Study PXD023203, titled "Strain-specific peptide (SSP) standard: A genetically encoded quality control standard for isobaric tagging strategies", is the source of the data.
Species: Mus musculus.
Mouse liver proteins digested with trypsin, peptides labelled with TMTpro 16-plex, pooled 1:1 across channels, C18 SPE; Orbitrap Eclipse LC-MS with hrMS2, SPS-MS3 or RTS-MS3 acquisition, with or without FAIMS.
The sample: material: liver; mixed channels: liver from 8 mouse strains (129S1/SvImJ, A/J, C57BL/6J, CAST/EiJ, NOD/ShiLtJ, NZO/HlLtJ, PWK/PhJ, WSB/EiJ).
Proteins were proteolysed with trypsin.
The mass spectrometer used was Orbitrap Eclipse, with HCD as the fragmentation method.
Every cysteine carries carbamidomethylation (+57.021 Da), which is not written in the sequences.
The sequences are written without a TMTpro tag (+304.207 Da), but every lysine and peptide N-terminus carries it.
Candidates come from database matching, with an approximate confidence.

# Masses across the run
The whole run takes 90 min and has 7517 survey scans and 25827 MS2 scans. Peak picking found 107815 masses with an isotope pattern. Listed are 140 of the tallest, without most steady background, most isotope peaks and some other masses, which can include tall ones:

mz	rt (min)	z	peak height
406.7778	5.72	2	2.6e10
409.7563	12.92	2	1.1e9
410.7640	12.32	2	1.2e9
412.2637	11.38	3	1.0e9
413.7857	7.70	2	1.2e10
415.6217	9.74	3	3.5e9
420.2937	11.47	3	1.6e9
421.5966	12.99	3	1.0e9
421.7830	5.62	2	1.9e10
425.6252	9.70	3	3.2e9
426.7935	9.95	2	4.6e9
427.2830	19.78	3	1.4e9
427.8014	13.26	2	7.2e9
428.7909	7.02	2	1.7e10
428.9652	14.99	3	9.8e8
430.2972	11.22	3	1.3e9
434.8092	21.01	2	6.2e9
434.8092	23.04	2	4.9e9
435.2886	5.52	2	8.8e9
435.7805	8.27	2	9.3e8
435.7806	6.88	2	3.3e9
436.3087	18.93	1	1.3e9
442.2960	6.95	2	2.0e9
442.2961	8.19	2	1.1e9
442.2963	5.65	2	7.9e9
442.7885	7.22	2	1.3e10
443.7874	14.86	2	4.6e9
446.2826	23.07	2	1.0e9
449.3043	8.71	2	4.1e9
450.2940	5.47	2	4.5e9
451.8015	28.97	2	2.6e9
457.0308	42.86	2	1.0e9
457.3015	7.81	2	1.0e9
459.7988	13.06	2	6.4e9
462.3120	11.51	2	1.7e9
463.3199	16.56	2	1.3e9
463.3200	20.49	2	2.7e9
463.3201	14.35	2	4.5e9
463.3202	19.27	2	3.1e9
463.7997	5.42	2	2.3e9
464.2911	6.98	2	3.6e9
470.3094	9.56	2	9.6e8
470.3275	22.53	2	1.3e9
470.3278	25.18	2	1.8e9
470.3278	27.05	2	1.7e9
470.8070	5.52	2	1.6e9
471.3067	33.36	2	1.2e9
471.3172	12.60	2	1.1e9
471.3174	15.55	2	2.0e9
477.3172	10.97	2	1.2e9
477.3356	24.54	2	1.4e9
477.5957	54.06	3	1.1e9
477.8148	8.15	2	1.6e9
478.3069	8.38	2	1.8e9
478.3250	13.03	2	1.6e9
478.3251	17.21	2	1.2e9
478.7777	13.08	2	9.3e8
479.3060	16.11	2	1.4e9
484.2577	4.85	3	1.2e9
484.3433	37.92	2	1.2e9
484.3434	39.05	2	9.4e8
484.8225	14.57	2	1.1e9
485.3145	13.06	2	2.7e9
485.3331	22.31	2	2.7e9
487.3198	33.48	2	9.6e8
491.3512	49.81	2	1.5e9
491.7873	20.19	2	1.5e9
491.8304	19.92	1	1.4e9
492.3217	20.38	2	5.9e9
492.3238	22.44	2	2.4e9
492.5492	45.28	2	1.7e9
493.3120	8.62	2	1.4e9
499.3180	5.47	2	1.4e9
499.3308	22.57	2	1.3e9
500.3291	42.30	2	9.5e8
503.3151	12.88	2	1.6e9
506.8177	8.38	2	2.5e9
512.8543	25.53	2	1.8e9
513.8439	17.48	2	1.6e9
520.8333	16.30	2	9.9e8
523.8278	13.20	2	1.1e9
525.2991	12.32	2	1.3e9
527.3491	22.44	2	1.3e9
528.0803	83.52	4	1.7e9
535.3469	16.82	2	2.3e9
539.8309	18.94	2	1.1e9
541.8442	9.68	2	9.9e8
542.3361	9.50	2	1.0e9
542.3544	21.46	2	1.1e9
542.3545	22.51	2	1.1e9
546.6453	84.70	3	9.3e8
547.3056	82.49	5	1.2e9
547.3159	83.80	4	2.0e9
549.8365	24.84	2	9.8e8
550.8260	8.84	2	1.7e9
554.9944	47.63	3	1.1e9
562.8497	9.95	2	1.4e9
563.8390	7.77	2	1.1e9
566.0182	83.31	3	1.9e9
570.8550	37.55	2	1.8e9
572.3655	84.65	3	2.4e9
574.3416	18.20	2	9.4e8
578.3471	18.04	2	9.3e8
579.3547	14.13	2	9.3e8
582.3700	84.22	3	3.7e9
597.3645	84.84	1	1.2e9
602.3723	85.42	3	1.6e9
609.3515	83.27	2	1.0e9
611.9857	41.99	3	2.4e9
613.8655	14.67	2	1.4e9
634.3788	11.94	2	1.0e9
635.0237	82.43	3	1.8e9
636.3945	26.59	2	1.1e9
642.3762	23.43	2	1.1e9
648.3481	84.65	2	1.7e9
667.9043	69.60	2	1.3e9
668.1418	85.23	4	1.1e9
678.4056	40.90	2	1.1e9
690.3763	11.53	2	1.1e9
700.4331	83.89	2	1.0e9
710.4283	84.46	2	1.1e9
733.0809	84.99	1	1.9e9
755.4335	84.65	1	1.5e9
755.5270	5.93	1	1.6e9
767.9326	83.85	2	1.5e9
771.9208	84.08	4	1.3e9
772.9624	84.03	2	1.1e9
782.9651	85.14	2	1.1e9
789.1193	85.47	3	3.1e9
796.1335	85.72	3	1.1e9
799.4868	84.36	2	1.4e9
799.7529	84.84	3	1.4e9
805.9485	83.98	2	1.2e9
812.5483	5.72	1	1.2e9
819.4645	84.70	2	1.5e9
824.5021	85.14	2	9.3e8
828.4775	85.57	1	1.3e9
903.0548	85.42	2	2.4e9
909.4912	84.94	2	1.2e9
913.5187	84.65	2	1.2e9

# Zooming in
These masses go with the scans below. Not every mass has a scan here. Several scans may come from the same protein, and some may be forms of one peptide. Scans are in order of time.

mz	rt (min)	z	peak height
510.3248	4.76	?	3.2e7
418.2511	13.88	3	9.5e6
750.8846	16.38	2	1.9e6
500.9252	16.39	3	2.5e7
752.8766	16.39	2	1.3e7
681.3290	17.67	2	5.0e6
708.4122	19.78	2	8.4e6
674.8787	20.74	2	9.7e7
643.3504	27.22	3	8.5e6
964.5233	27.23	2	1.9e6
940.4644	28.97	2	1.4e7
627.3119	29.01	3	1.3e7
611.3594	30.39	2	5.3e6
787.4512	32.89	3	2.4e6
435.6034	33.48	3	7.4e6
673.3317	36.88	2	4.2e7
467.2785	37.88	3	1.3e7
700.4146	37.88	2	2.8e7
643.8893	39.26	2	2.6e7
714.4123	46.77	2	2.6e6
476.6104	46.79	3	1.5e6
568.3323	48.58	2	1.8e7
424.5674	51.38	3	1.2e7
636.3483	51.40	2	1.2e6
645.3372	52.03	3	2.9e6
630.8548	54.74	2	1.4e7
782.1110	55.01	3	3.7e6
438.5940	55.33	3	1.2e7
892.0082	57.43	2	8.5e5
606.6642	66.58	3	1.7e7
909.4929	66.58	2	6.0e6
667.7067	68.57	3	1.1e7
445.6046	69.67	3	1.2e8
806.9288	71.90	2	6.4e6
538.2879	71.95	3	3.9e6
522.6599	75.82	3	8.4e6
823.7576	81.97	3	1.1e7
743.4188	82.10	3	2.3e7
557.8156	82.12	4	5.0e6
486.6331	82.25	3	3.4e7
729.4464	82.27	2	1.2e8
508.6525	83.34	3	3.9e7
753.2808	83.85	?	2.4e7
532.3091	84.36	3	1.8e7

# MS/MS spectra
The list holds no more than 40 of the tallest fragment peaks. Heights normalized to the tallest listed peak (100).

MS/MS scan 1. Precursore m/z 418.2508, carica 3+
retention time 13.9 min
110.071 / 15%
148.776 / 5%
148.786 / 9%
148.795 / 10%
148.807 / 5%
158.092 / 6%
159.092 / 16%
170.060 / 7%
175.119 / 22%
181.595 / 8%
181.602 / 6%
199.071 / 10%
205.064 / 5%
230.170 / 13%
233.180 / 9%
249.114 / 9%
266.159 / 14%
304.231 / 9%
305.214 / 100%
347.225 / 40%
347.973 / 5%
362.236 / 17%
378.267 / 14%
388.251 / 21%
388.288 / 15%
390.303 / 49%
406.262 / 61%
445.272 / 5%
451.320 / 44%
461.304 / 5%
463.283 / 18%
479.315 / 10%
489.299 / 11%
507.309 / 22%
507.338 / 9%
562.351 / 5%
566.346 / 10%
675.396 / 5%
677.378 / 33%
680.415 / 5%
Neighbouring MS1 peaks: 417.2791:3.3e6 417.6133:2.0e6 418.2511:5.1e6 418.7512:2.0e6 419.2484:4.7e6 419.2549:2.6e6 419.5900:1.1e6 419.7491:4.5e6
Peak labels: nothing assigned
Leading candidate: no confident match

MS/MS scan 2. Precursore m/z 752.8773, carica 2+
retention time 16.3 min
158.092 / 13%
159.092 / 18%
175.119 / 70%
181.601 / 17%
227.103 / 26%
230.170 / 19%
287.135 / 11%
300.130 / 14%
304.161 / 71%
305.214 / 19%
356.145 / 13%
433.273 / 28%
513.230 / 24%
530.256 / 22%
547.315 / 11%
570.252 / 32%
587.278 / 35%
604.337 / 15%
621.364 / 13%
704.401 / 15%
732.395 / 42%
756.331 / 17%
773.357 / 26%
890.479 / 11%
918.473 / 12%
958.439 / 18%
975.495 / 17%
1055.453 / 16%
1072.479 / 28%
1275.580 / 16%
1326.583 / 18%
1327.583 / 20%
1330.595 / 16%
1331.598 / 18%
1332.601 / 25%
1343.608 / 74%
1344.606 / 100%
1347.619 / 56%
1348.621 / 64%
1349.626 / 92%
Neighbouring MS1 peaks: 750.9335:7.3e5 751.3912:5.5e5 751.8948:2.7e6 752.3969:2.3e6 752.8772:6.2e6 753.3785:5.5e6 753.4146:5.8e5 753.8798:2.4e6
Peak labels:
158.092  y1-NH3+
159.092  immonium W
175.119  y1+
227.103  int(PE)
287.135  y2-NH3+
300.130  int(NGQ)
304.161  y2+
305.214  whole tag
356.145  int(PEE)
433.273  b1+
513.230  y4-NH3+
530.256  y4+
547.315  b2+
570.252  y5-NH3+
587.278  y5+
604.337  b3+
704.401  a4+
732.395  b4+
756.331  y6-NH3+
773.357  y6+
890.479  a5+
918.473  b5+
958.439  y8+
975.495  b6+
1055.453  y9-NH3+
1072.479  y9+
Leading candidate: QNGQWGPEER
Certainty: 99%
Close rivals: nothing close
Protein: Galectin-9 (Lgals9, O08573)

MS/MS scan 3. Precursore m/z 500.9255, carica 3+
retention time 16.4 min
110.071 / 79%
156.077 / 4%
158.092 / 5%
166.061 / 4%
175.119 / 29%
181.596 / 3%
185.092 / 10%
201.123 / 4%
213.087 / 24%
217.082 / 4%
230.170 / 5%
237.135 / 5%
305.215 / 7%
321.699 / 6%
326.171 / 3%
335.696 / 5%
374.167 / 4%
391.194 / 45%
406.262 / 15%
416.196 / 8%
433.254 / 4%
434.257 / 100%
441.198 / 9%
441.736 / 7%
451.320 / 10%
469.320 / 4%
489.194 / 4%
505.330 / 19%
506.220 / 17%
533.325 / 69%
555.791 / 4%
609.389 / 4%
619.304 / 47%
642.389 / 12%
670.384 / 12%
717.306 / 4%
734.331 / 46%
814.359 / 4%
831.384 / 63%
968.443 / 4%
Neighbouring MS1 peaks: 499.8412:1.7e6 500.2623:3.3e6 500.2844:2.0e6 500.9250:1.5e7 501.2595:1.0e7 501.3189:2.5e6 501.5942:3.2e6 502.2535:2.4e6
Peak labels:
110.071  immonium H
158.092  y1-NH3+
175.119  y1+
185.092  int(PD-CO)
213.087  int(PD)
217.082  int(SE)
237.135  int(VH)
305.215  whole tag
326.171  int(PDI)
335.696  b3++
374.167  y3-NH3+
391.194  y3+
406.262  a1+
416.196  y7++
434.257  b1+
441.198  int(PDID)
441.736  b5++
489.194  y4-NH3+
505.330  a2+
506.220  y4+
533.325  b2+
555.791  b7++
619.304  y5+
642.389  a3+
670.384  b3+
717.306  y6-NH3+
734.331  y6+
814.359  y7-NH3+
831.384  y7+
968.443  y8+
Leading candidate: EVHPDIDSER
Certainty: 99%
Close rivals: nothing close
Protein: Peroxisomal acyl-coenzyme A oxidase 2 (Acox2, Q9QXD1)

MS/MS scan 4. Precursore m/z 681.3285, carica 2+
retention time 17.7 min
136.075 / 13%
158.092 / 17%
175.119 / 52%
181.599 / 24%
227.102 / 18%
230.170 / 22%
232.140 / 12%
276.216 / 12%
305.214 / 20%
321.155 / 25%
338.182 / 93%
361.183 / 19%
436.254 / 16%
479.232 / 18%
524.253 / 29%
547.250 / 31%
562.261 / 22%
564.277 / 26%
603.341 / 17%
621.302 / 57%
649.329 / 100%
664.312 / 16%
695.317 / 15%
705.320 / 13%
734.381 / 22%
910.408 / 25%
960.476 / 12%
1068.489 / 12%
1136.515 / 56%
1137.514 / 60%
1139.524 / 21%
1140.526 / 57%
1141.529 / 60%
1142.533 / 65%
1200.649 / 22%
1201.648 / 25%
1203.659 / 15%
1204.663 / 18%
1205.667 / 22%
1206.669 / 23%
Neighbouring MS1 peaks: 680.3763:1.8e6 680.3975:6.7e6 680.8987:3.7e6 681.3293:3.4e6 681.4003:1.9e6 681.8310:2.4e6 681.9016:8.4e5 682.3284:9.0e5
Peak labels:
136.075  immonium Y
158.092  y1-NH3+
175.119  y1+
305.214  whole tag
321.155  y2-NH3+
338.182  y2+
547.250  y4-NH3+
564.277  y4+
603.341  b4-CH4SO+
649.329  b4-H2O+
695.317  y5+
734.381  b5-CH4SO+
910.408  y8+
960.476  b7-CH4SO+
Leading candidate: M[Oxidation]GGTMPEYR
Certainty: 98%
Close rivals: nothing close
Protein: Glycine N-acyltransferase (Glyat, Q91XE0)

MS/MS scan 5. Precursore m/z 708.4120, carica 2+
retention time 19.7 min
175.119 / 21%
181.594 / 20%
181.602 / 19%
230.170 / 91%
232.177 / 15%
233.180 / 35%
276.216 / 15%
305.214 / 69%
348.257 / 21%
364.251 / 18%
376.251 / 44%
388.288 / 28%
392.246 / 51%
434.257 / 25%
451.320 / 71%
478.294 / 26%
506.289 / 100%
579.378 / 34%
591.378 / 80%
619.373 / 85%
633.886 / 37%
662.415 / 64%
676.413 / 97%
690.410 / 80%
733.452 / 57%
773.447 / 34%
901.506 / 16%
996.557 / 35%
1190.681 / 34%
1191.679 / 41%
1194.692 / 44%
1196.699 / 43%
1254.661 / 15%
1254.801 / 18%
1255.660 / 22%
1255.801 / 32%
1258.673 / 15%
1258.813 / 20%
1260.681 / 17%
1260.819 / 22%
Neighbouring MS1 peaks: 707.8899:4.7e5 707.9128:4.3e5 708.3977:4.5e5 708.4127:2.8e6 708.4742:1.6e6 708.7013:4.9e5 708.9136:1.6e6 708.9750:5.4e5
Peak labels:
305.214  whole tag
364.251  a1+
392.246  b1+
451.320  y1+
478.294  a2+
506.289  b2+
579.378  y2+
591.378  a3+
619.373  b3+
662.415  a4+
676.413  precursor-CH4SO++
690.410  b4+
733.452  y4-CH4SO+
773.447  b5-CH4SO+
901.506  b6-CH4SO+
Leading candidate: SNIAM[Oxidation]QK
Certainty: 99%
Close rivals: nothing close
Protein: Glycine N-acyltransferase (Glyat, Q91XE0)

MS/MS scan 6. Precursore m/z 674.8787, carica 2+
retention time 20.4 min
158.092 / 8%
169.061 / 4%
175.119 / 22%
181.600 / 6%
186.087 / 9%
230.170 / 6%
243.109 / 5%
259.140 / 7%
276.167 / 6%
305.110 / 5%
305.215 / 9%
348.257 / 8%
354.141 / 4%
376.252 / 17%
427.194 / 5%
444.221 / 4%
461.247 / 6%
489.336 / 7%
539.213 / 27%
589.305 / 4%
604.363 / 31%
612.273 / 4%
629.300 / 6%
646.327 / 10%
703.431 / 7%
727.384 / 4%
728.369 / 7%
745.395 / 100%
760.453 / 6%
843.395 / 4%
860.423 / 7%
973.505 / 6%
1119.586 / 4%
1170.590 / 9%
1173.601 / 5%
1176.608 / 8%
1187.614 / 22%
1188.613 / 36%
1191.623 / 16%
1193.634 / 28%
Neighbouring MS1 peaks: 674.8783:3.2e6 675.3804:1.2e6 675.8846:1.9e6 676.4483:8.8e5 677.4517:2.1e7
Peak labels:
158.092  y1-NH3+
175.119  y1+
186.087  int(GQ)
243.109  int(GQG)
259.140  y2-NH3+
276.167  y2+
305.215  whole tag
348.257  a1+
376.252  b1+
444.221  y4-NH3+
461.247  y4+
489.336  b2+
589.305  y5+
604.363  b3+
629.300  y6-NH3+
646.327  y6+
703.431  b4+
727.384  y7-H2O+
728.369  y7-NH3+
745.395  y7+
760.453  b5+
843.395  y8-NH3+
860.423  y8+
973.505  y9+
Leading candidate: AIDVGQGQTR
Certainty: 75%
Close rivals: nothing close

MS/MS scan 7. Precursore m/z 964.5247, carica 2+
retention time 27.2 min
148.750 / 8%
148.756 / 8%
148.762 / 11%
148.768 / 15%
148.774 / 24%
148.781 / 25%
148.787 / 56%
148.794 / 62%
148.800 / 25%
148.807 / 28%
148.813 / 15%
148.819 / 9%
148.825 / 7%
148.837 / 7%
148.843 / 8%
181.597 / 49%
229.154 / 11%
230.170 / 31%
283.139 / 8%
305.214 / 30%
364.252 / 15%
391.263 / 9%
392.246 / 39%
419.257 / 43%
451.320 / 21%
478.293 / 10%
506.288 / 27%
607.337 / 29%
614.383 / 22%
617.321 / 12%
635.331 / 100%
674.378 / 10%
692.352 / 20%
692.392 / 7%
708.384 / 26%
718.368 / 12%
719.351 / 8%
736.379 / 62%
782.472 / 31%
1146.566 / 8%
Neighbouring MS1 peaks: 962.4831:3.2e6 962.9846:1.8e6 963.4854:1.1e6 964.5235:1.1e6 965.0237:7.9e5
Peak labels:
305.214  whole tag
364.252  a1+
392.246  b1+
451.320  y1+
614.383  y2+
674.378  b4+
782.472  y4+
1146.566  b8+
Leading candidate: SPANTQENPAYK
Certainty: 90%
Close rivals: nothing close
Protein: Peroxisomal acyl-coenzyme A oxidase 2 (Acox2, Q9QXD1)

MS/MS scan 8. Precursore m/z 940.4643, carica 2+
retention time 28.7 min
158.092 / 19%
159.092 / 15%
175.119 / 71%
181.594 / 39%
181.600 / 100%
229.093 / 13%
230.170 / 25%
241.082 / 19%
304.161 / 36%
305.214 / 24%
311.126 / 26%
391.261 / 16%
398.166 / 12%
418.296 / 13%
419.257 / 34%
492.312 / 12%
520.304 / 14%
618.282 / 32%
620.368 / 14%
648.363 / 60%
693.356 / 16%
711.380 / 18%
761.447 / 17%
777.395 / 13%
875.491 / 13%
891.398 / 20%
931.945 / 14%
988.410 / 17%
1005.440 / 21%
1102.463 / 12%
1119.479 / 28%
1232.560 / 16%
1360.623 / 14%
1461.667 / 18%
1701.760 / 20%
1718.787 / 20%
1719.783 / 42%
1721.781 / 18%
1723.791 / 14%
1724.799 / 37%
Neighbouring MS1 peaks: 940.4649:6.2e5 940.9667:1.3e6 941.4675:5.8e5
Peak labels:
158.092  y1-NH3+
159.092  immonium W
175.119  y1+
229.093  int(NN)
304.161  y2+
305.214  whole tag
391.261  a1+
419.257  b1+
492.312  a2+
520.304  b2+
618.282  y5+
620.368  a3+
648.363  b3+
761.447  b4+
875.491  b5+
891.398  y7+
931.945  precursor-NH3++
988.410  y8-NH3+
1005.440  y8+
1102.463  y9-NH3+
1119.479  y9+
1232.560  y10+
1360.623  y11+
1461.667  y12+
Leading candidate: NTQINNSWGQEER
Certainty: 99%
Close rivals: nothing close
Protein: Galectin-9 (Lgals9, O08573)

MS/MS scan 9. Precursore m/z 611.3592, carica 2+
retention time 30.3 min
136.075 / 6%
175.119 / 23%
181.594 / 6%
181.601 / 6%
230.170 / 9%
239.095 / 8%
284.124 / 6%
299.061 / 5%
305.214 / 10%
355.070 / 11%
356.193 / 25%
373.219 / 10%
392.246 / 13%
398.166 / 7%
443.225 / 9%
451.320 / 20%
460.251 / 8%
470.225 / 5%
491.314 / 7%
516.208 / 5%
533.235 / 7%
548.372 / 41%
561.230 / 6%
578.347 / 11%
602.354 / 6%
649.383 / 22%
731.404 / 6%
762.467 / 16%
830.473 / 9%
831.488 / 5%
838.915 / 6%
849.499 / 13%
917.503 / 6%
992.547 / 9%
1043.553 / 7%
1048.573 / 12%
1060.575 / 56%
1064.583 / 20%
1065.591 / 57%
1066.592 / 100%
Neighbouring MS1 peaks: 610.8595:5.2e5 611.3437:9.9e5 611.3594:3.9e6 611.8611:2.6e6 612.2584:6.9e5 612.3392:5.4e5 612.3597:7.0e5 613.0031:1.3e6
Peak labels:
175.119  y1+
305.214  whole tag
356.193  y3-NH3+
373.219  y3+
392.246  b1+
443.225  y4-NH3+
460.251  y4+
491.314  b2+
578.347  b3+
602.354  precursor-H2O++
649.383  b4+
731.404  y7+
762.467  b5+
830.473  y8+
831.488  b6-H2O+
849.499  b6+
Leading candidate: SVSALSPTR
Certainty: 99%
Close rivals: nothing close
Protein: Cytochrome P450 4A10 (Cyp4a10, O88833)

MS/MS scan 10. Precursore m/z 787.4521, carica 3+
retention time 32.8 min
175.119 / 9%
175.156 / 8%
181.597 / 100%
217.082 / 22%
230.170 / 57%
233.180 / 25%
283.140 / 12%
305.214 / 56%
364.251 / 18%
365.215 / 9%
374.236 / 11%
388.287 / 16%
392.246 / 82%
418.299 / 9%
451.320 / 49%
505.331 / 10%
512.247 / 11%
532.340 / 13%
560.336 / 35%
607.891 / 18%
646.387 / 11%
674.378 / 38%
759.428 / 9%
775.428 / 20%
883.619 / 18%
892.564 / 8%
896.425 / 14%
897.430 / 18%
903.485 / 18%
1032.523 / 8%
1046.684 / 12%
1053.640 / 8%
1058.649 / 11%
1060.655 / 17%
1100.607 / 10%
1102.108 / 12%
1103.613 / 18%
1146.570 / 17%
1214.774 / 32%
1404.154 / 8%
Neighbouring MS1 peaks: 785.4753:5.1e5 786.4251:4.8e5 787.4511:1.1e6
Against scan 7, this peptide measures about 432.30 Da heavier. The peaks in common include that scan's b1+, b4+, b8+ and y1+. Moved by the same mass: scan 7's y2+ to 1046.684 (y3+ here), y4+ to 1214.774 (y5+ here).
Peak labels:
283.140  int(PAN)
305.214  whole tag
364.251  a1+
392.246  b1+
451.320  y1+
512.247  int(PANTQ)
532.340  a3+
560.336  b3+
607.891  y5++
646.387  a4+
674.378  b4+
775.428  b5+
883.619  y2+
903.485  b6+
1032.523  b7+
1046.684  y3+
1146.570  b8+
1214.774  y5+
Leading candidate: SPANTQENPAYKK
Certainty: 99%
Close rivals: nothing close
Protein: Peroxisomal acyl-coenzyme A oxidase 2 (Acox2, Q9QXD1)

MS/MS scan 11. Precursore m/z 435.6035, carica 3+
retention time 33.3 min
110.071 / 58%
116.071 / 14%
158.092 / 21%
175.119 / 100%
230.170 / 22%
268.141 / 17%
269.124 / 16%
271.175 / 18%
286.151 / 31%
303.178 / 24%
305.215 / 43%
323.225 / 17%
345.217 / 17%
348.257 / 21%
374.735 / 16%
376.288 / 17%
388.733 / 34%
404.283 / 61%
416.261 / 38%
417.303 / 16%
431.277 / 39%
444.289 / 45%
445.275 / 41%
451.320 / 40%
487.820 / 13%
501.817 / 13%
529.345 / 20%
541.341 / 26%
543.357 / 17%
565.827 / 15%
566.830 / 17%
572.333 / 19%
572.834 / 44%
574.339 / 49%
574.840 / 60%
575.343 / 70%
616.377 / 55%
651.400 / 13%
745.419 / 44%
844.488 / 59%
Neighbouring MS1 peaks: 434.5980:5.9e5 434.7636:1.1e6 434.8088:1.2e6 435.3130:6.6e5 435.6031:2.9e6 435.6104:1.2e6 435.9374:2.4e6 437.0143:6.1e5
Peak labels:
158.092  y1-NH3+
175.119  y1+
286.151  y2-NH3+
303.178  y2+
305.215  whole tag
345.217  b3++
388.733  b4++
416.261  y3+
445.275  b5++
501.817  b6++
529.345  y4+
543.357  b2-NH3+
616.377  y5+
745.419  y6+
844.488  y7+
Leading candidate: RVESLIQR
Certainty: 99%
Close rivals: nothing close
Protein: Peroxisomal acyl-coenzyme A oxidase 2 (Acox2, Q9QXD1)

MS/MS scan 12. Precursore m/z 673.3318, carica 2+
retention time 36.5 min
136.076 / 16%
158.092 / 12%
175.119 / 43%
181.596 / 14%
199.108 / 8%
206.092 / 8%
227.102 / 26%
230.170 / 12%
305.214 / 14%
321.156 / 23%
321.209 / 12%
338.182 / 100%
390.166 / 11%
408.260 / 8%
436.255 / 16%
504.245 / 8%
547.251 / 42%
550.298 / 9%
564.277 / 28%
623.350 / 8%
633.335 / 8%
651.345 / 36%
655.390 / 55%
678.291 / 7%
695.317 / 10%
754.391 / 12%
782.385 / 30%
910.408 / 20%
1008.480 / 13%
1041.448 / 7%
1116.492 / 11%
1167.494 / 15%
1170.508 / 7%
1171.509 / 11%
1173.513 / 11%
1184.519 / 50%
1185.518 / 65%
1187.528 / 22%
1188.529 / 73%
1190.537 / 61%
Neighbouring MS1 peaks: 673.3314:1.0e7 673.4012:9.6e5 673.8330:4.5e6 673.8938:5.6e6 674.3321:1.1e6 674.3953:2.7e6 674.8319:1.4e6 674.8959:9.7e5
Compared with scan 4, this peptide measures about 15.99 Da lighter. The peaks in common include that scan's y1+, y2+, y4+, y5+ and y8+.
Peak labels:
136.076  immonium Y
158.092  y1-NH3+
175.119  y1+
199.108  int(PE-CO)
227.102  int(PE)
305.214  whole tag
321.156  y2-NH3+
338.182  y2+
390.166  int(PEY)
408.260  a1+
436.255  b1+
547.251  y4-NH3+
550.298  b3+
564.277  y4+
623.350  a4+
633.335  b4-H2O+
651.345  b4+
678.291  y5-NH3+
695.317  y5+
754.391  a5+
782.385  b5+
910.408  y8+
1008.480  b7+
Leading candidate: MGGTMPEYR
Certainty: 99%
Close rivals: nothing close
Protein: Glycine N-acyltransferase (Glyat, Q91XE0)

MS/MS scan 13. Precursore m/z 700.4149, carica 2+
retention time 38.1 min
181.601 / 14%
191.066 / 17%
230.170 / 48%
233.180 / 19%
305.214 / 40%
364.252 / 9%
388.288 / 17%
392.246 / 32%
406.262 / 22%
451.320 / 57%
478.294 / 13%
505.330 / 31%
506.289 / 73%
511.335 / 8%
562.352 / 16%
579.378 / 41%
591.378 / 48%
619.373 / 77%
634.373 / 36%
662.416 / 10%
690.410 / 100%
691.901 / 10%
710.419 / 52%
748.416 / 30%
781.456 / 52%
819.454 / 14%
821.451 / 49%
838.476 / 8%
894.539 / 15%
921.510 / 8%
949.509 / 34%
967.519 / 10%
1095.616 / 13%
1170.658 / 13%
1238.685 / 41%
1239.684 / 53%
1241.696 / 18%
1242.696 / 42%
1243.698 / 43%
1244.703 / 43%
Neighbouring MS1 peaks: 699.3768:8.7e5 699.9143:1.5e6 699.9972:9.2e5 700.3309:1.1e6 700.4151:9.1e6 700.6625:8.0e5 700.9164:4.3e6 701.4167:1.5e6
Against scan 5, the neutral mass is about 15.99 Da lighter. Recurring here: that scan's b1+, b2+, b3+, b4+, y1+ and y2+.
Peak labels:
305.214  whole tag
364.252  a1+
392.246  b1+
451.320  y1+
478.294  a2+
506.289  b2+
562.352  y2-NH3+
579.378  y2+
591.378  a3+
619.373  b3+
662.416  a4+
690.410  b4+
691.901  precursor-NH3++
710.419  y3+
781.456  y4+
821.451  b5+
894.539  y5+
921.510  a6+
949.509  b6+
Leading candidate: SNIAMQK
Certainty: 99%
Close rivals: nothing close
Protein: Glycine N-acyltransferase (Glyat, Q91XE0)

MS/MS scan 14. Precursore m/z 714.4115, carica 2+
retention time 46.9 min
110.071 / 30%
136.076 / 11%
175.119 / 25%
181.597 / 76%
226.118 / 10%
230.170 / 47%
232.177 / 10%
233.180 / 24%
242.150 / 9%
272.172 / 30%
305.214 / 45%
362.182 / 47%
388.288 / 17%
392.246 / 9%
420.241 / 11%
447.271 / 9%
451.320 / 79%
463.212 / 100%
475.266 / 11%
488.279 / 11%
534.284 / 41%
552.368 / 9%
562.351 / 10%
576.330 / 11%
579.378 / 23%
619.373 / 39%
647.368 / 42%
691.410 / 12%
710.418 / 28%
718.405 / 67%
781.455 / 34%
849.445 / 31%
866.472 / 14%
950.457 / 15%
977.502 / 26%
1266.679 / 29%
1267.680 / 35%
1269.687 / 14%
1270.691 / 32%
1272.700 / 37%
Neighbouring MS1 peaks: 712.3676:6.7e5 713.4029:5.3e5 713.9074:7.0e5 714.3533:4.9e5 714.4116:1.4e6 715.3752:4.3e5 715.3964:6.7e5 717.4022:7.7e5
Relative to scan 13, the neutral mass is about 27.99 Da heavier. The peaks in common include scan 13's y1+, y2+, y3+ and y4+. Moved by the same mass: scan 13's b1+ to 420.241, b2+ to 534.284, b3+ to 647.368, b4+ to 718.405, b5+ to 849.445.
Peak labels:
305.214  whole tag
392.246  a1+
420.241  b1+
451.320  y1+
534.284  b2+
562.351  y2-NH3+
579.378  y2+
619.373  a3+
647.368  b3+
710.418  y3+
718.405  b4+
781.455  y4+
849.445  b5+
977.502  b6+
Leading candidate: S[Formyl]NIAMQK
Certainty: 90%
Close rivals: nothing close
Protein: Glycine N-acyltransferase (Glyat, Q91XE0)

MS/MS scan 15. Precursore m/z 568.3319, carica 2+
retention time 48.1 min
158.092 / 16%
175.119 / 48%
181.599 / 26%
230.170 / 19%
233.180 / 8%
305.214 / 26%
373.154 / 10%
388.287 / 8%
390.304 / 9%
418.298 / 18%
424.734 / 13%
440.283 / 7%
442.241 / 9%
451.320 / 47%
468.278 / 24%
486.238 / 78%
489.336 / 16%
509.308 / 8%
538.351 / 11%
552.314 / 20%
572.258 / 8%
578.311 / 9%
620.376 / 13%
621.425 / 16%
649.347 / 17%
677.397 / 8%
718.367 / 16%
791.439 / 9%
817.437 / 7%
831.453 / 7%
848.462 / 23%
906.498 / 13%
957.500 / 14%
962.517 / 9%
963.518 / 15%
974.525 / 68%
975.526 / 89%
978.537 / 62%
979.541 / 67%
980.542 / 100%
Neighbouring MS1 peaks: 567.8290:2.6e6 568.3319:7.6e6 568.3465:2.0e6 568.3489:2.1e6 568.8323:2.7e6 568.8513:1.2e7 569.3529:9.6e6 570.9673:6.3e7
Peak labels:
158.092  y1-NH3+
175.119  y1+
305.214  whole tag
390.304  a1+
418.298  b1+
442.241  y4-NH3+
489.336  b2+
620.376  b3+
677.397  b4+
718.367  y7+
791.439  b5+
848.462  b6+
Leading candidate: LAMGNGLR
Certainty: 99%
Close rivals: nothing close
Protein: Long-chain fatty acid transport protein 5 (Slc27a5, Q4LDG0)

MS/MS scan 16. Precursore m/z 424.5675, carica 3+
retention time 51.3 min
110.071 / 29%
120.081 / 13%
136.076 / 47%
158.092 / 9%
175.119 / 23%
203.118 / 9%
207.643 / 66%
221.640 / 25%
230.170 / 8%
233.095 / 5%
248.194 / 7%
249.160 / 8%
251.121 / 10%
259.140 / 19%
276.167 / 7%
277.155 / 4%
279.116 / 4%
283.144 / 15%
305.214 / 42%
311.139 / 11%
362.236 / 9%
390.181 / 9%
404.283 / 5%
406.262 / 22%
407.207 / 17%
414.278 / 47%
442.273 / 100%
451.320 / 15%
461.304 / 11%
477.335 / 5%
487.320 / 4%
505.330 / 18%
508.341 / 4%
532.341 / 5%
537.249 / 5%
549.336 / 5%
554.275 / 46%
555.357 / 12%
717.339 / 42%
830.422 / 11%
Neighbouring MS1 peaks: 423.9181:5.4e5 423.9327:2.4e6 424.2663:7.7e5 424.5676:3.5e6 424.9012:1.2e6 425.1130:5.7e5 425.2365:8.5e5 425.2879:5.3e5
Peak labels:
110.071  immonium H
120.081  immonium F
136.076  immonium Y
158.092  y1-NH3+
175.119  y1+
221.640  b1++
233.095  int(MT)
249.160  int(LY-CO)
251.121  int(FM-CO)
259.140  y2-NH3+
276.167  y2+
277.155  int(LY)
279.116  int(FM)
283.144  int(YF-CO)
305.214  whole tag
311.139  int(YF)
390.181  y3-NH3+
407.207  y3+
414.278  a1+
442.273  b1+
537.249  y4-NH3+
554.275  y4+
555.357  b2+
717.339  y5+
830.422  y6+
Leading candidate: HLYFMTR
Certainty: 99%
Close rivals: nothing close
Protein: Peroxisomal acyl-coenzyme A oxidase 2 (Acox2, Q9QXD1)

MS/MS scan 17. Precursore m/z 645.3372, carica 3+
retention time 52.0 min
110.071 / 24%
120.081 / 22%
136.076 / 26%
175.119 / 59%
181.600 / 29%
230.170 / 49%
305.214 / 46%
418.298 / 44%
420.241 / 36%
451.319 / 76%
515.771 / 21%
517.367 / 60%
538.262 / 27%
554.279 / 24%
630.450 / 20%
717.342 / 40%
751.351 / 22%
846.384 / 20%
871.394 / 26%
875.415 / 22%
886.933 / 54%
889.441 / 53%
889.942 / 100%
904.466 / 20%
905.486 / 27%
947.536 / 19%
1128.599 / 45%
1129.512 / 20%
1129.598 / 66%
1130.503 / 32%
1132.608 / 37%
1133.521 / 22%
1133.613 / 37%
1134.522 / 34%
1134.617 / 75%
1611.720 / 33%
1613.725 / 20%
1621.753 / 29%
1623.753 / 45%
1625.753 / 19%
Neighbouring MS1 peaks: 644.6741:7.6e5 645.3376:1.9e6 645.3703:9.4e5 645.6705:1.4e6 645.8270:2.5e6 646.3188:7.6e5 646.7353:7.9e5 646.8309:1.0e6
Peak labels:
305.214  whole tag
420.241  b1+
451.319  y1+
515.771  y6++
904.466  b5+
Leading candidate: DQLQDEGELEK + a sodium ion in place of a proton (+21.982 Da) (site open)
Certainty: 30%
Close rivals: nothing close
Protein: Cytochrome P450 4A10 (Cyp4a10, O88833), if the peptide is right

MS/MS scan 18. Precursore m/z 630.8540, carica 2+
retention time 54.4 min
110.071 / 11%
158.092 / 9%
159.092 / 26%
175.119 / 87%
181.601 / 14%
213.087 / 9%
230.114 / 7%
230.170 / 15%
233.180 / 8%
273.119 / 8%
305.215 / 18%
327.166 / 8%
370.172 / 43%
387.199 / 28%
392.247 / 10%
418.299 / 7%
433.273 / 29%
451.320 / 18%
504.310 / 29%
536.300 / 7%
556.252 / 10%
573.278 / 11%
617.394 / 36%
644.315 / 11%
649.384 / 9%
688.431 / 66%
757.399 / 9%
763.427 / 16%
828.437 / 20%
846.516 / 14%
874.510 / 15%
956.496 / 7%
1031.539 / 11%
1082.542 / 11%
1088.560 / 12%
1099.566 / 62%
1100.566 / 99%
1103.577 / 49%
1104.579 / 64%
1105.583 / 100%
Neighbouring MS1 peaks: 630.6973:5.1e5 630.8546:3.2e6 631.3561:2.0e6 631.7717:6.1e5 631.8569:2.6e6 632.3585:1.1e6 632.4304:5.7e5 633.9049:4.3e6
Peak labels:
158.092  y1-NH3+
159.092  immonium W
175.119  y1+
213.087  int(PD)
273.119  y2-NH3+
305.215  whole tag
370.172  y3-NH3+
387.199  y3+
433.273  b1+
504.310  b2+
556.252  y4-NH3+
573.278  y4+
617.394  b3+
644.315  y5+
688.431  b4+
757.399  y6+
828.437  y7+
846.516  a5+
874.510  b5+
Leading candidate: QALAWPDR
Certainty: 99%
Close rivals: nothing close
Protein: Long-chain fatty acid transport protein 5 (Slc27a5, Q4LDG0)

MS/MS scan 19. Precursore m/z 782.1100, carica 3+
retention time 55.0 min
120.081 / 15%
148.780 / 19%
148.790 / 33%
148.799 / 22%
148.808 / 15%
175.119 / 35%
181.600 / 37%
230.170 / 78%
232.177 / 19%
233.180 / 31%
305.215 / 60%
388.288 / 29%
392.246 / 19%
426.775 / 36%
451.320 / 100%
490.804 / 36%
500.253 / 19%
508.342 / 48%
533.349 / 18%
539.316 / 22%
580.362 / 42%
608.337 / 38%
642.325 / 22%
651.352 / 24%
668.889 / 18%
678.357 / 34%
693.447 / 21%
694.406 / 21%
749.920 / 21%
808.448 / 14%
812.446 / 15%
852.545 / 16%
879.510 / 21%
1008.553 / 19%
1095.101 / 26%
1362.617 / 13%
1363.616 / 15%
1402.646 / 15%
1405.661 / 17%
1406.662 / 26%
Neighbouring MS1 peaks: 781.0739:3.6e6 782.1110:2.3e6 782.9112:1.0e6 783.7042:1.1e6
Peak labels:
305.215  whole tag
426.775  b2++
451.320  y1+
490.804  b3++
580.362  y2+
668.889  b6++
693.447  y3+
852.545  b2+
879.510  y5+
1008.553  y6+
Leading candidate: KDQLQDEGELEK
Certainty: 99%
Close rivals: nothing close
Protein: Cytochrome P450 4A10 (Cyp4a10, O88833)

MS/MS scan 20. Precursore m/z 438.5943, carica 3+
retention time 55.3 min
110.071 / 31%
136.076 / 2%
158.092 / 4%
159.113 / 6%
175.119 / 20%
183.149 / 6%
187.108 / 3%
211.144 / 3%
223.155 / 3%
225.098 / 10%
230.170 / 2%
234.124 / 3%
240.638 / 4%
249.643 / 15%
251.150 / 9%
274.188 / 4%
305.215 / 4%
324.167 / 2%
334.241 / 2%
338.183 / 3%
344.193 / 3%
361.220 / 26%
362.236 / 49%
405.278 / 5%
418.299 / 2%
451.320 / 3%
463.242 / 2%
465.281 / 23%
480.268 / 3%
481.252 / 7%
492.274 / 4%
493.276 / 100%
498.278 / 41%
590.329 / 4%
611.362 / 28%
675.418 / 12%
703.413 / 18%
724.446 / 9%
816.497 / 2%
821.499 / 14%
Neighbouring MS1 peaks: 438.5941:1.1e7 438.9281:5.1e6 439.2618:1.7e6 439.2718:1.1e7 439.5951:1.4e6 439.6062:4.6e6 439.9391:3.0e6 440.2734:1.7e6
Peak labels:
110.071  immonium H
158.092  y1-NH3+
159.113  int(SV-CO)
175.119  y1+
183.149  int(PL-CO)
187.108  int(SV)
211.144  int(PL)
223.155  int(LH-CO)
225.098  int(HS)
240.638  y4-H2O++
249.643  y4++
251.150  int(LH)
274.188  y2+
305.215  whole tag
324.167  int(HSV)
334.241  a1+
338.183  int(LHS)
344.193  y3-NH3+
361.220  y3+
362.236  b1+
465.281  a2+
480.268  y4-H2O+
481.252  y4-NH3+
493.276  b2+
498.278  y4+
590.329  b3+
611.362  y5+
675.418  a4+
703.413  b4+
724.446  y6+
816.497  b5+
821.499  y7+
Leading candidate: GMPLLHSVR
Certainty: 99%
Close rivals: nothing close
Protein: Long-chain fatty acid transport protein 5 (Slc27a5, Q4LDG0)

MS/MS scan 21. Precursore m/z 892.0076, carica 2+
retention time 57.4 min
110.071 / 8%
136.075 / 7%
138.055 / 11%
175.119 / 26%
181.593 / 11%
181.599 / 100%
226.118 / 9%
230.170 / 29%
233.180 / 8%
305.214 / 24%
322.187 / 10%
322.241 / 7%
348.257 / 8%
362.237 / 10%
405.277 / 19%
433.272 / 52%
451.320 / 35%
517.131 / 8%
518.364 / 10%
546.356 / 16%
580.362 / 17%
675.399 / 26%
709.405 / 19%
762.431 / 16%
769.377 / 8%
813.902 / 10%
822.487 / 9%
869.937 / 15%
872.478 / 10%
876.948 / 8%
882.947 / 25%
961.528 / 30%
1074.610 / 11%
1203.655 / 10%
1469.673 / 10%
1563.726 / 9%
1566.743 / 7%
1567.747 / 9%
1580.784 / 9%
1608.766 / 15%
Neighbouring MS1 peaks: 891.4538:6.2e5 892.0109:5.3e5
Peak labels:
305.214  whole tag
405.277  a1+
433.272  b1+
451.320  y1+
518.364  a2+
546.356  b2+
580.362  y2+
675.399  b3+
709.405  y3+
762.431  b4+
822.487  y4+
872.478  b5-H2O+
961.528  b6+
1074.610  b7+
1203.655  b8+
Leading candidate: QLESQALEEK
Certainty: 99%
Close rivals: nothing close
Protein: Methionine aminopeptidase 2 (Metap2, O08663)

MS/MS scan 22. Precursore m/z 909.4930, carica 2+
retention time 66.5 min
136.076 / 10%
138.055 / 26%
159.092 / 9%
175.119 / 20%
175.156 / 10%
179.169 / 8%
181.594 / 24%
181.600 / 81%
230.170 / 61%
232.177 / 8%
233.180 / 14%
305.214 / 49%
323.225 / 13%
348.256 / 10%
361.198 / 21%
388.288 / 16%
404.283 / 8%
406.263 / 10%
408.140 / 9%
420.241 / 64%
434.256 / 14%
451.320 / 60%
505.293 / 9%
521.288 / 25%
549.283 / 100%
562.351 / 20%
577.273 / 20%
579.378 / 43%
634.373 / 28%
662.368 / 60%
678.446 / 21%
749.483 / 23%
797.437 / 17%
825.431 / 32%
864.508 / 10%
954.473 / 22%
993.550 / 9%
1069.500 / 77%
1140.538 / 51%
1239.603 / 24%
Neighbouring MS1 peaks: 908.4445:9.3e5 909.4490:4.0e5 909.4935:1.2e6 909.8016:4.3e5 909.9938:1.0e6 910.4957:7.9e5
Peak labels:
136.076  immonium Y
305.214  whole tag
408.140  int(YED)
420.241  b1+
451.320  y1+
521.288  a2+
549.283  b2+
562.351  y2-NH3+
579.378  y2+
634.373  a3+
662.368  b3+
678.446  y3+
749.483  y4+
797.437  a4+
825.431  b4+
864.508  y5+
954.473  b5+
993.550  y6+
1069.500  b6+
1140.538  b7+
1239.603  b8+
Leading candidate: DELYEDAVQK
Certainty: 99%
Close rivals: nothing close
Protein: Peroxisomal acyl-coenzyme A oxidase 2 (Acox2, Q9QXD1)

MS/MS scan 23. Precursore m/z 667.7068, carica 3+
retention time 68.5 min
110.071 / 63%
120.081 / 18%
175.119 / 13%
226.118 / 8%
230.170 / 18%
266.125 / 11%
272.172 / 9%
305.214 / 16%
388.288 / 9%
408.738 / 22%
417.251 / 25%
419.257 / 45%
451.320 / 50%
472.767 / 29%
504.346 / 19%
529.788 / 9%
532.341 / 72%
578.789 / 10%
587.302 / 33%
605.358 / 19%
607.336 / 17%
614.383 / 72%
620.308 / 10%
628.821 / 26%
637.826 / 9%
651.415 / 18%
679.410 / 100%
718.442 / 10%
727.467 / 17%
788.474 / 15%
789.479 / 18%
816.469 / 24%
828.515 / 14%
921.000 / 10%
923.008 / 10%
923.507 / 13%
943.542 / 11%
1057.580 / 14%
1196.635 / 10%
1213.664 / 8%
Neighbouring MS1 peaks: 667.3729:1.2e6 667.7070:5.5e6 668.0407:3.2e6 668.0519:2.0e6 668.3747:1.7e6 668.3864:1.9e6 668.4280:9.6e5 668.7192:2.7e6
Peak labels:
110.071  immonium H
120.081  immonium F
266.125  int(HQ)
305.214  whole tag
408.738  b4++
419.257  b1+
451.320  y1+
472.767  b5++
504.346  a2+
529.788  b6++
532.341  b2+
578.789  b7-NH3++
587.302  b7++
614.383  y2+
628.821  b8-H2O++
637.826  b8++
651.415  a3+
679.410  b3+
727.467  y3+
788.474  a4+
816.469  b4+
828.515  y4+
943.542  y5+
1057.580  y6+
Leading candidate: NIFHQNDTIYK
Certainty: 99%
Close rivals: nothing close
Protein: Cytochrome P450 4A10 (Cyp4a10, O88833)
Looks chimeric with: VNSLAPGAISGTEGLRR (3+), giving y1+ 175.119, b3+ 605.358, b4+ 718.442, b5+ 789.479, y12+ 1213.664

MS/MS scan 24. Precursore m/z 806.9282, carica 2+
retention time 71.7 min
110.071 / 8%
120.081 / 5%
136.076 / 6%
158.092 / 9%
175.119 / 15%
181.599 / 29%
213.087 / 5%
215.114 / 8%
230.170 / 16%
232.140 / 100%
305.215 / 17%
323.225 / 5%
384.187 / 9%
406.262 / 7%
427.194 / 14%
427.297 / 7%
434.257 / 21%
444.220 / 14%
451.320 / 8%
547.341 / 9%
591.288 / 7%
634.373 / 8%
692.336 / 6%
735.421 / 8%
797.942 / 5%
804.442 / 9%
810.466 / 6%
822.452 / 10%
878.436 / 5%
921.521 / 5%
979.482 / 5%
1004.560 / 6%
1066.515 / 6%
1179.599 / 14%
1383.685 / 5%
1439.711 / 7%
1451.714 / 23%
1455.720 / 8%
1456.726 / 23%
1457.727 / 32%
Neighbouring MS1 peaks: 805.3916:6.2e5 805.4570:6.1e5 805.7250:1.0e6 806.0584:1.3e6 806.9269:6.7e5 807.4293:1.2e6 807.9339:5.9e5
Peak labels:
120.081  immonium F
158.092  y1-NH3+
175.119  y1+
213.087  int(PD)
215.114  y2-NH3+
232.140  y2+
305.215  whole tag
406.262  a1+
427.194  y4-NH3+
434.257  b1+
444.220  y4+
547.341  b2+
591.288  y5+
634.373  b3+
692.336  y6+
735.421  b4+
804.442  b5-H2O+
822.452  b5+
878.436  y8+
921.521  b6+
979.482  y9+
1004.560  b7-H2O+
1066.515  y10+
1179.599  y11+
Leading candidate: ELSTSVTFPDGR
Certainty: 99%
Close rivals: nothing close
Protein: Cytochrome P450 4A10 (Cyp4a10, O88833)

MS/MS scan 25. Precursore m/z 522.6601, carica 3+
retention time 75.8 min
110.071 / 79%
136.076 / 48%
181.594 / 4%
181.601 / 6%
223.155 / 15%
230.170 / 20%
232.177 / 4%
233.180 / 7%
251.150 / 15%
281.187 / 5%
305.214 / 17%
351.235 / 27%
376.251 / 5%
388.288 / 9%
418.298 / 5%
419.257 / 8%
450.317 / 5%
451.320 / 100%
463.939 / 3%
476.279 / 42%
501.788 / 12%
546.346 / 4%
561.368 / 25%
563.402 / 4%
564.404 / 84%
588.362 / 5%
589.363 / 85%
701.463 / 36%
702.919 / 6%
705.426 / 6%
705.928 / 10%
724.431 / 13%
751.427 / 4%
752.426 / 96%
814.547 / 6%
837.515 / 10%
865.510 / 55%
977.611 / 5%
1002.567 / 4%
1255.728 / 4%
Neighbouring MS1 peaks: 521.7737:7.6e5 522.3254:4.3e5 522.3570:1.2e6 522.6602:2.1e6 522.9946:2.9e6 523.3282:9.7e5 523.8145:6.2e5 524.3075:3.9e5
Peak labels:
110.071  immonium H
136.076  immonium Y
223.155  int(LH-CO)
251.150  int(LH)
305.214  whole tag
351.235  y3++
419.257  b1+
451.320  y1+
476.279  b2+
501.788  b6++
561.368  a3+
564.404  y2+
589.363  b3+
701.463  y3+
724.431  a4+
752.426  b4+
814.547  y4+
837.515  a5+
865.510  b5+
977.611  y5+
1002.567  b6+
Leading candidate: NGIYLHLK
Certainty: 99%
Close rivals: nothing close
Protein: Cytochrome P450 4A10 (Cyp4a10, O88833)

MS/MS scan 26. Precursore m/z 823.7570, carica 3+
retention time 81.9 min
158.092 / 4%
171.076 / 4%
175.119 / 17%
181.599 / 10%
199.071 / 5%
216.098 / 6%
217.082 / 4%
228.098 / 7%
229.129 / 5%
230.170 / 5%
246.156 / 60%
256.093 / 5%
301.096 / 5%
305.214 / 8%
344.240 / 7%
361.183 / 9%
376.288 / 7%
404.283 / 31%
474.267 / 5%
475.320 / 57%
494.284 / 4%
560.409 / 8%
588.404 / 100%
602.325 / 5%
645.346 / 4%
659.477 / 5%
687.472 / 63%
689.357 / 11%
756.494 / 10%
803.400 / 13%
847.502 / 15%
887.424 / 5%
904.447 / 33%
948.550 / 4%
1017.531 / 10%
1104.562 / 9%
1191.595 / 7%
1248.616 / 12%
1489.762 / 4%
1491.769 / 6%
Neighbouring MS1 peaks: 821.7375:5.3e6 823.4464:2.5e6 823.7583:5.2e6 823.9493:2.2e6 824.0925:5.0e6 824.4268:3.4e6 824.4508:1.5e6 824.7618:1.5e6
Peak labels:
158.092  y1-NH3+
175.119  y1+
199.071  int(SE-H2O)
216.098  int(TN)
217.082  int(SE)
229.129  y2-NH3+
246.156  y2+
305.214  whole tag
361.183  y3+
376.288  a1+
404.283  b1+
474.267  y4+
475.320  b2+
560.409  a3+
588.404  b3+
602.325  y5+
659.477  a4+
687.472  b4+
689.357  y6+
803.400  y7+
847.502  b5+
887.424  y8-NH3+
904.447  y8+
948.550  b6+
1017.531  y9+
1104.562  y10+
1191.595  y11+
1248.616  y12+
Leading candidate: VALVCTGSEGSSITNSQLDAR
Certainty: 99%
Close rivals: nothing close
Protein: Long-chain fatty acid transport protein 5 (Slc27a5, Q4LDG0)

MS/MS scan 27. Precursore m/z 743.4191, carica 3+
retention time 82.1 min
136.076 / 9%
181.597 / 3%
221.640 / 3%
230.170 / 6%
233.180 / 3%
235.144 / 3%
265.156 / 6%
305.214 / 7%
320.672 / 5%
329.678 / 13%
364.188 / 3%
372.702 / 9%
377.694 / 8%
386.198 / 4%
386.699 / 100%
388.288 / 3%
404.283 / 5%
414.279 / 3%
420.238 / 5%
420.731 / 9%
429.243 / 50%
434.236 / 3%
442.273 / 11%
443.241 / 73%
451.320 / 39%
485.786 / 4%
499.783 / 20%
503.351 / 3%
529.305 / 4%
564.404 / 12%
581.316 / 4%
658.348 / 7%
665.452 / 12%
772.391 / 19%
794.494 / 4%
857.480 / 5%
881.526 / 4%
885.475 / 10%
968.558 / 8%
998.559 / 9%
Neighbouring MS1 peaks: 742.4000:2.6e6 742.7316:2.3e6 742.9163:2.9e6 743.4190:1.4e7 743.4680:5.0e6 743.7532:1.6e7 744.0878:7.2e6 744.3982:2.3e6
Peak labels:
136.076  immonium Y
221.640  b1++
265.156  b2++
305.214  whole tag
320.672  b3-H2O++
329.678  b3++
377.694  b4-H2O++
386.699  b4++
414.279  a1+
434.236  b5-H2O++
442.273  b1+
443.241  b5++
451.320  y1+
499.783  b6++
529.305  b2+
564.404  y2+
581.316  b7++
658.348  b3+
665.452  y3+
772.391  b4+
794.494  y4+
857.480  a5+
881.526  y5+
885.475  b5+
968.558  y6+
998.559  b6+
Leading candidate: HSENILYVSSETIK
Certainty: 99%
Close rivals: nothing close
Protein: Glycine N-acyltransferase (Glyat, Q91XE0)

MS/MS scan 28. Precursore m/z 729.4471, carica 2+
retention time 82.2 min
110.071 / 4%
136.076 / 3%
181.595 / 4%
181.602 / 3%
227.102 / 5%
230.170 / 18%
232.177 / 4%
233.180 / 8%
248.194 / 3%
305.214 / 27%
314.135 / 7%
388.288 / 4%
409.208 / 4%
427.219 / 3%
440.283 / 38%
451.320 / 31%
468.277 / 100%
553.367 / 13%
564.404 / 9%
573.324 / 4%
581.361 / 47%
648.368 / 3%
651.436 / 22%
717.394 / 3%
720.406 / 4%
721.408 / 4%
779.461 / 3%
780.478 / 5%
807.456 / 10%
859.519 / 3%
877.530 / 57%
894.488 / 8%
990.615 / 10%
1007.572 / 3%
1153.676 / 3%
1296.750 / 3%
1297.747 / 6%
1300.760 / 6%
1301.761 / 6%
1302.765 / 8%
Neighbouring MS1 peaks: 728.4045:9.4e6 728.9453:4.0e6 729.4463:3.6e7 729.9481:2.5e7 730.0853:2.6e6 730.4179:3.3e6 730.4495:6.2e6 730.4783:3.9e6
Peak labels:
136.076  immonium Y
227.102  int(PE)
305.214  whole tag
314.135  int(PES)
427.219  int(LPES)
440.283  a1+
451.320  y1+
468.277  b1+
553.367  a2+
564.404  y2+
581.361  b2+
651.436  y3+
779.461  a4+
780.478  y4+
807.456  b4+
859.519  y5-H2O+
877.530  y5+
894.488  b5+
990.615  y6+
1007.572  b6+
Leading candidate: YLPESLK
Certainty: 99%
Close rivals: nothing close
Protein: Glycine N-acyltransferase (Glyat, Q91XE0) (or a close relative)

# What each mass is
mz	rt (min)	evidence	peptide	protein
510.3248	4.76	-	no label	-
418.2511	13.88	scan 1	no label	-
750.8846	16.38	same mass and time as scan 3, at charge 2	EVHPDIDSER	Acox2
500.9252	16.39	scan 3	EVHPDIDSER	Acox2
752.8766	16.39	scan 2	QNGQWGPEER	Lgals9
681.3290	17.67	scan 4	M[Oxidation]GGTMPEYR	Glyat
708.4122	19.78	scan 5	SNIAM[Oxidation]QK	Glyat
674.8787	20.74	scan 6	AIDVGQGQTR (uncertain)	-
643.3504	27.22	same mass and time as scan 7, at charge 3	SPANTQENPAYK	Acox2
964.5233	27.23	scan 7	SPANTQENPAYK	Acox2
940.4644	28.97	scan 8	NTQINNSWGQEER	Lgals9
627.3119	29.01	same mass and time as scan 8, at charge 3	NTQINNSWGQEER	Lgals9
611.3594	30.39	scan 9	SVSALSPTR	Cyp4a10
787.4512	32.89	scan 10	SPANTQENPAYKK	Acox2
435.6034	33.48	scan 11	RVESLIQR	Acox2
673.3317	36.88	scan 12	MGGTMPEYR	Glyat
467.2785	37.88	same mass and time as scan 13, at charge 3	SNIAMQK	Glyat
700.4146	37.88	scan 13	SNIAMQK	Glyat
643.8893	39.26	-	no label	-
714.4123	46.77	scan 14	S[Formyl]NIAMQK	Glyat
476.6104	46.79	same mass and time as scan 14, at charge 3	S[Formyl]NIAMQK	Glyat
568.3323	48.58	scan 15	LAMGNGLR	Slc27a5
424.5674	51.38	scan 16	HLYFMTR	Acox2
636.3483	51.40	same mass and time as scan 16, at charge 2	HLYFMTR	Acox2
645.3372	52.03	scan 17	DQLQDEGELEK + a sodium ion in place of a proton (+21.982 Da) (site open) (only a guess)	Cyp4a10, if the peptide is right
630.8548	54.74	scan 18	QALAWPDR	Slc27a5
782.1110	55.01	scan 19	KDQLQDEGELEK	Cyp4a10
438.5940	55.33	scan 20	GMPLLHSVR	Slc27a5
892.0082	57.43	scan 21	QLESQALEEK	Metap2
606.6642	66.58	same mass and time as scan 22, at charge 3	DELYEDAVQK	Acox2
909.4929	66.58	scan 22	DELYEDAVQK	Acox2
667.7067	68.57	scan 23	NIFHQNDTIYK	Cyp4a10
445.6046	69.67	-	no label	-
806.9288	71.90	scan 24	ELSTSVTFPDGR	Cyp4a10
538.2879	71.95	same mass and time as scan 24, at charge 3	ELSTSVTFPDGR	Cyp4a10
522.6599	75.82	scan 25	NGIYLHLK	Cyp4a10
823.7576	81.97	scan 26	VALVCTGSEGSSITNSQLDAR	Slc27a5
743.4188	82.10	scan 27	HSENILYVSSETIK	Glyat
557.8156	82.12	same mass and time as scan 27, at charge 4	HSENILYVSSETIK	Glyat
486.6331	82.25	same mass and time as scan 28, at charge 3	YLPESLK	Glyat (or a close relative)
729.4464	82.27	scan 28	YLPESLK	Glyat (or a close relative)
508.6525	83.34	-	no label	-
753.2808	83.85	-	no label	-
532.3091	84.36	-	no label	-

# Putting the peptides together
- Scans 2 and 8: 2 peptides of Galectin-9 (Lgals9, O08573). These scans cover residues 77-86 and 278-290 of its 353 residues.
- Scans 3, 7, 10, 11, 16 and 22: 6 peptides of Peroxisomal acyl-coenzyme A oxidase 2 (Acox2, Q9QXD1). These scans cover residues 17-26, 52-59, 67-83 and 656-668 of its 681 residues.
- Scans 4, 5, 12, 13, 14, 27 and 28: 4 peptides of Glycine N-acyltransferase (Glyat, Q91XE0). These scans cover residues 21-27, 128-141, 230-238 and 268-274 of its 296 residues. 1 of the peptides could also come from a close relative.
- Scans 9, 19, 23, 24 and 25: 5 peptides of Cytochrome P450 4A10 (Cyp4a10, O88833). These scans cover residues 2-10, 233-243, 270-281, 391-402 and 499-506 of its 509 residues. Scan 17 may belong here too.
- Scans 15, 18, 20 and 26: 4 peptides of Long-chain fatty acid transport protein 5 (Slc27a5, Q4LDG0). These scans cover residues 122-150, 209-217 and 404-411 of its 689 residues.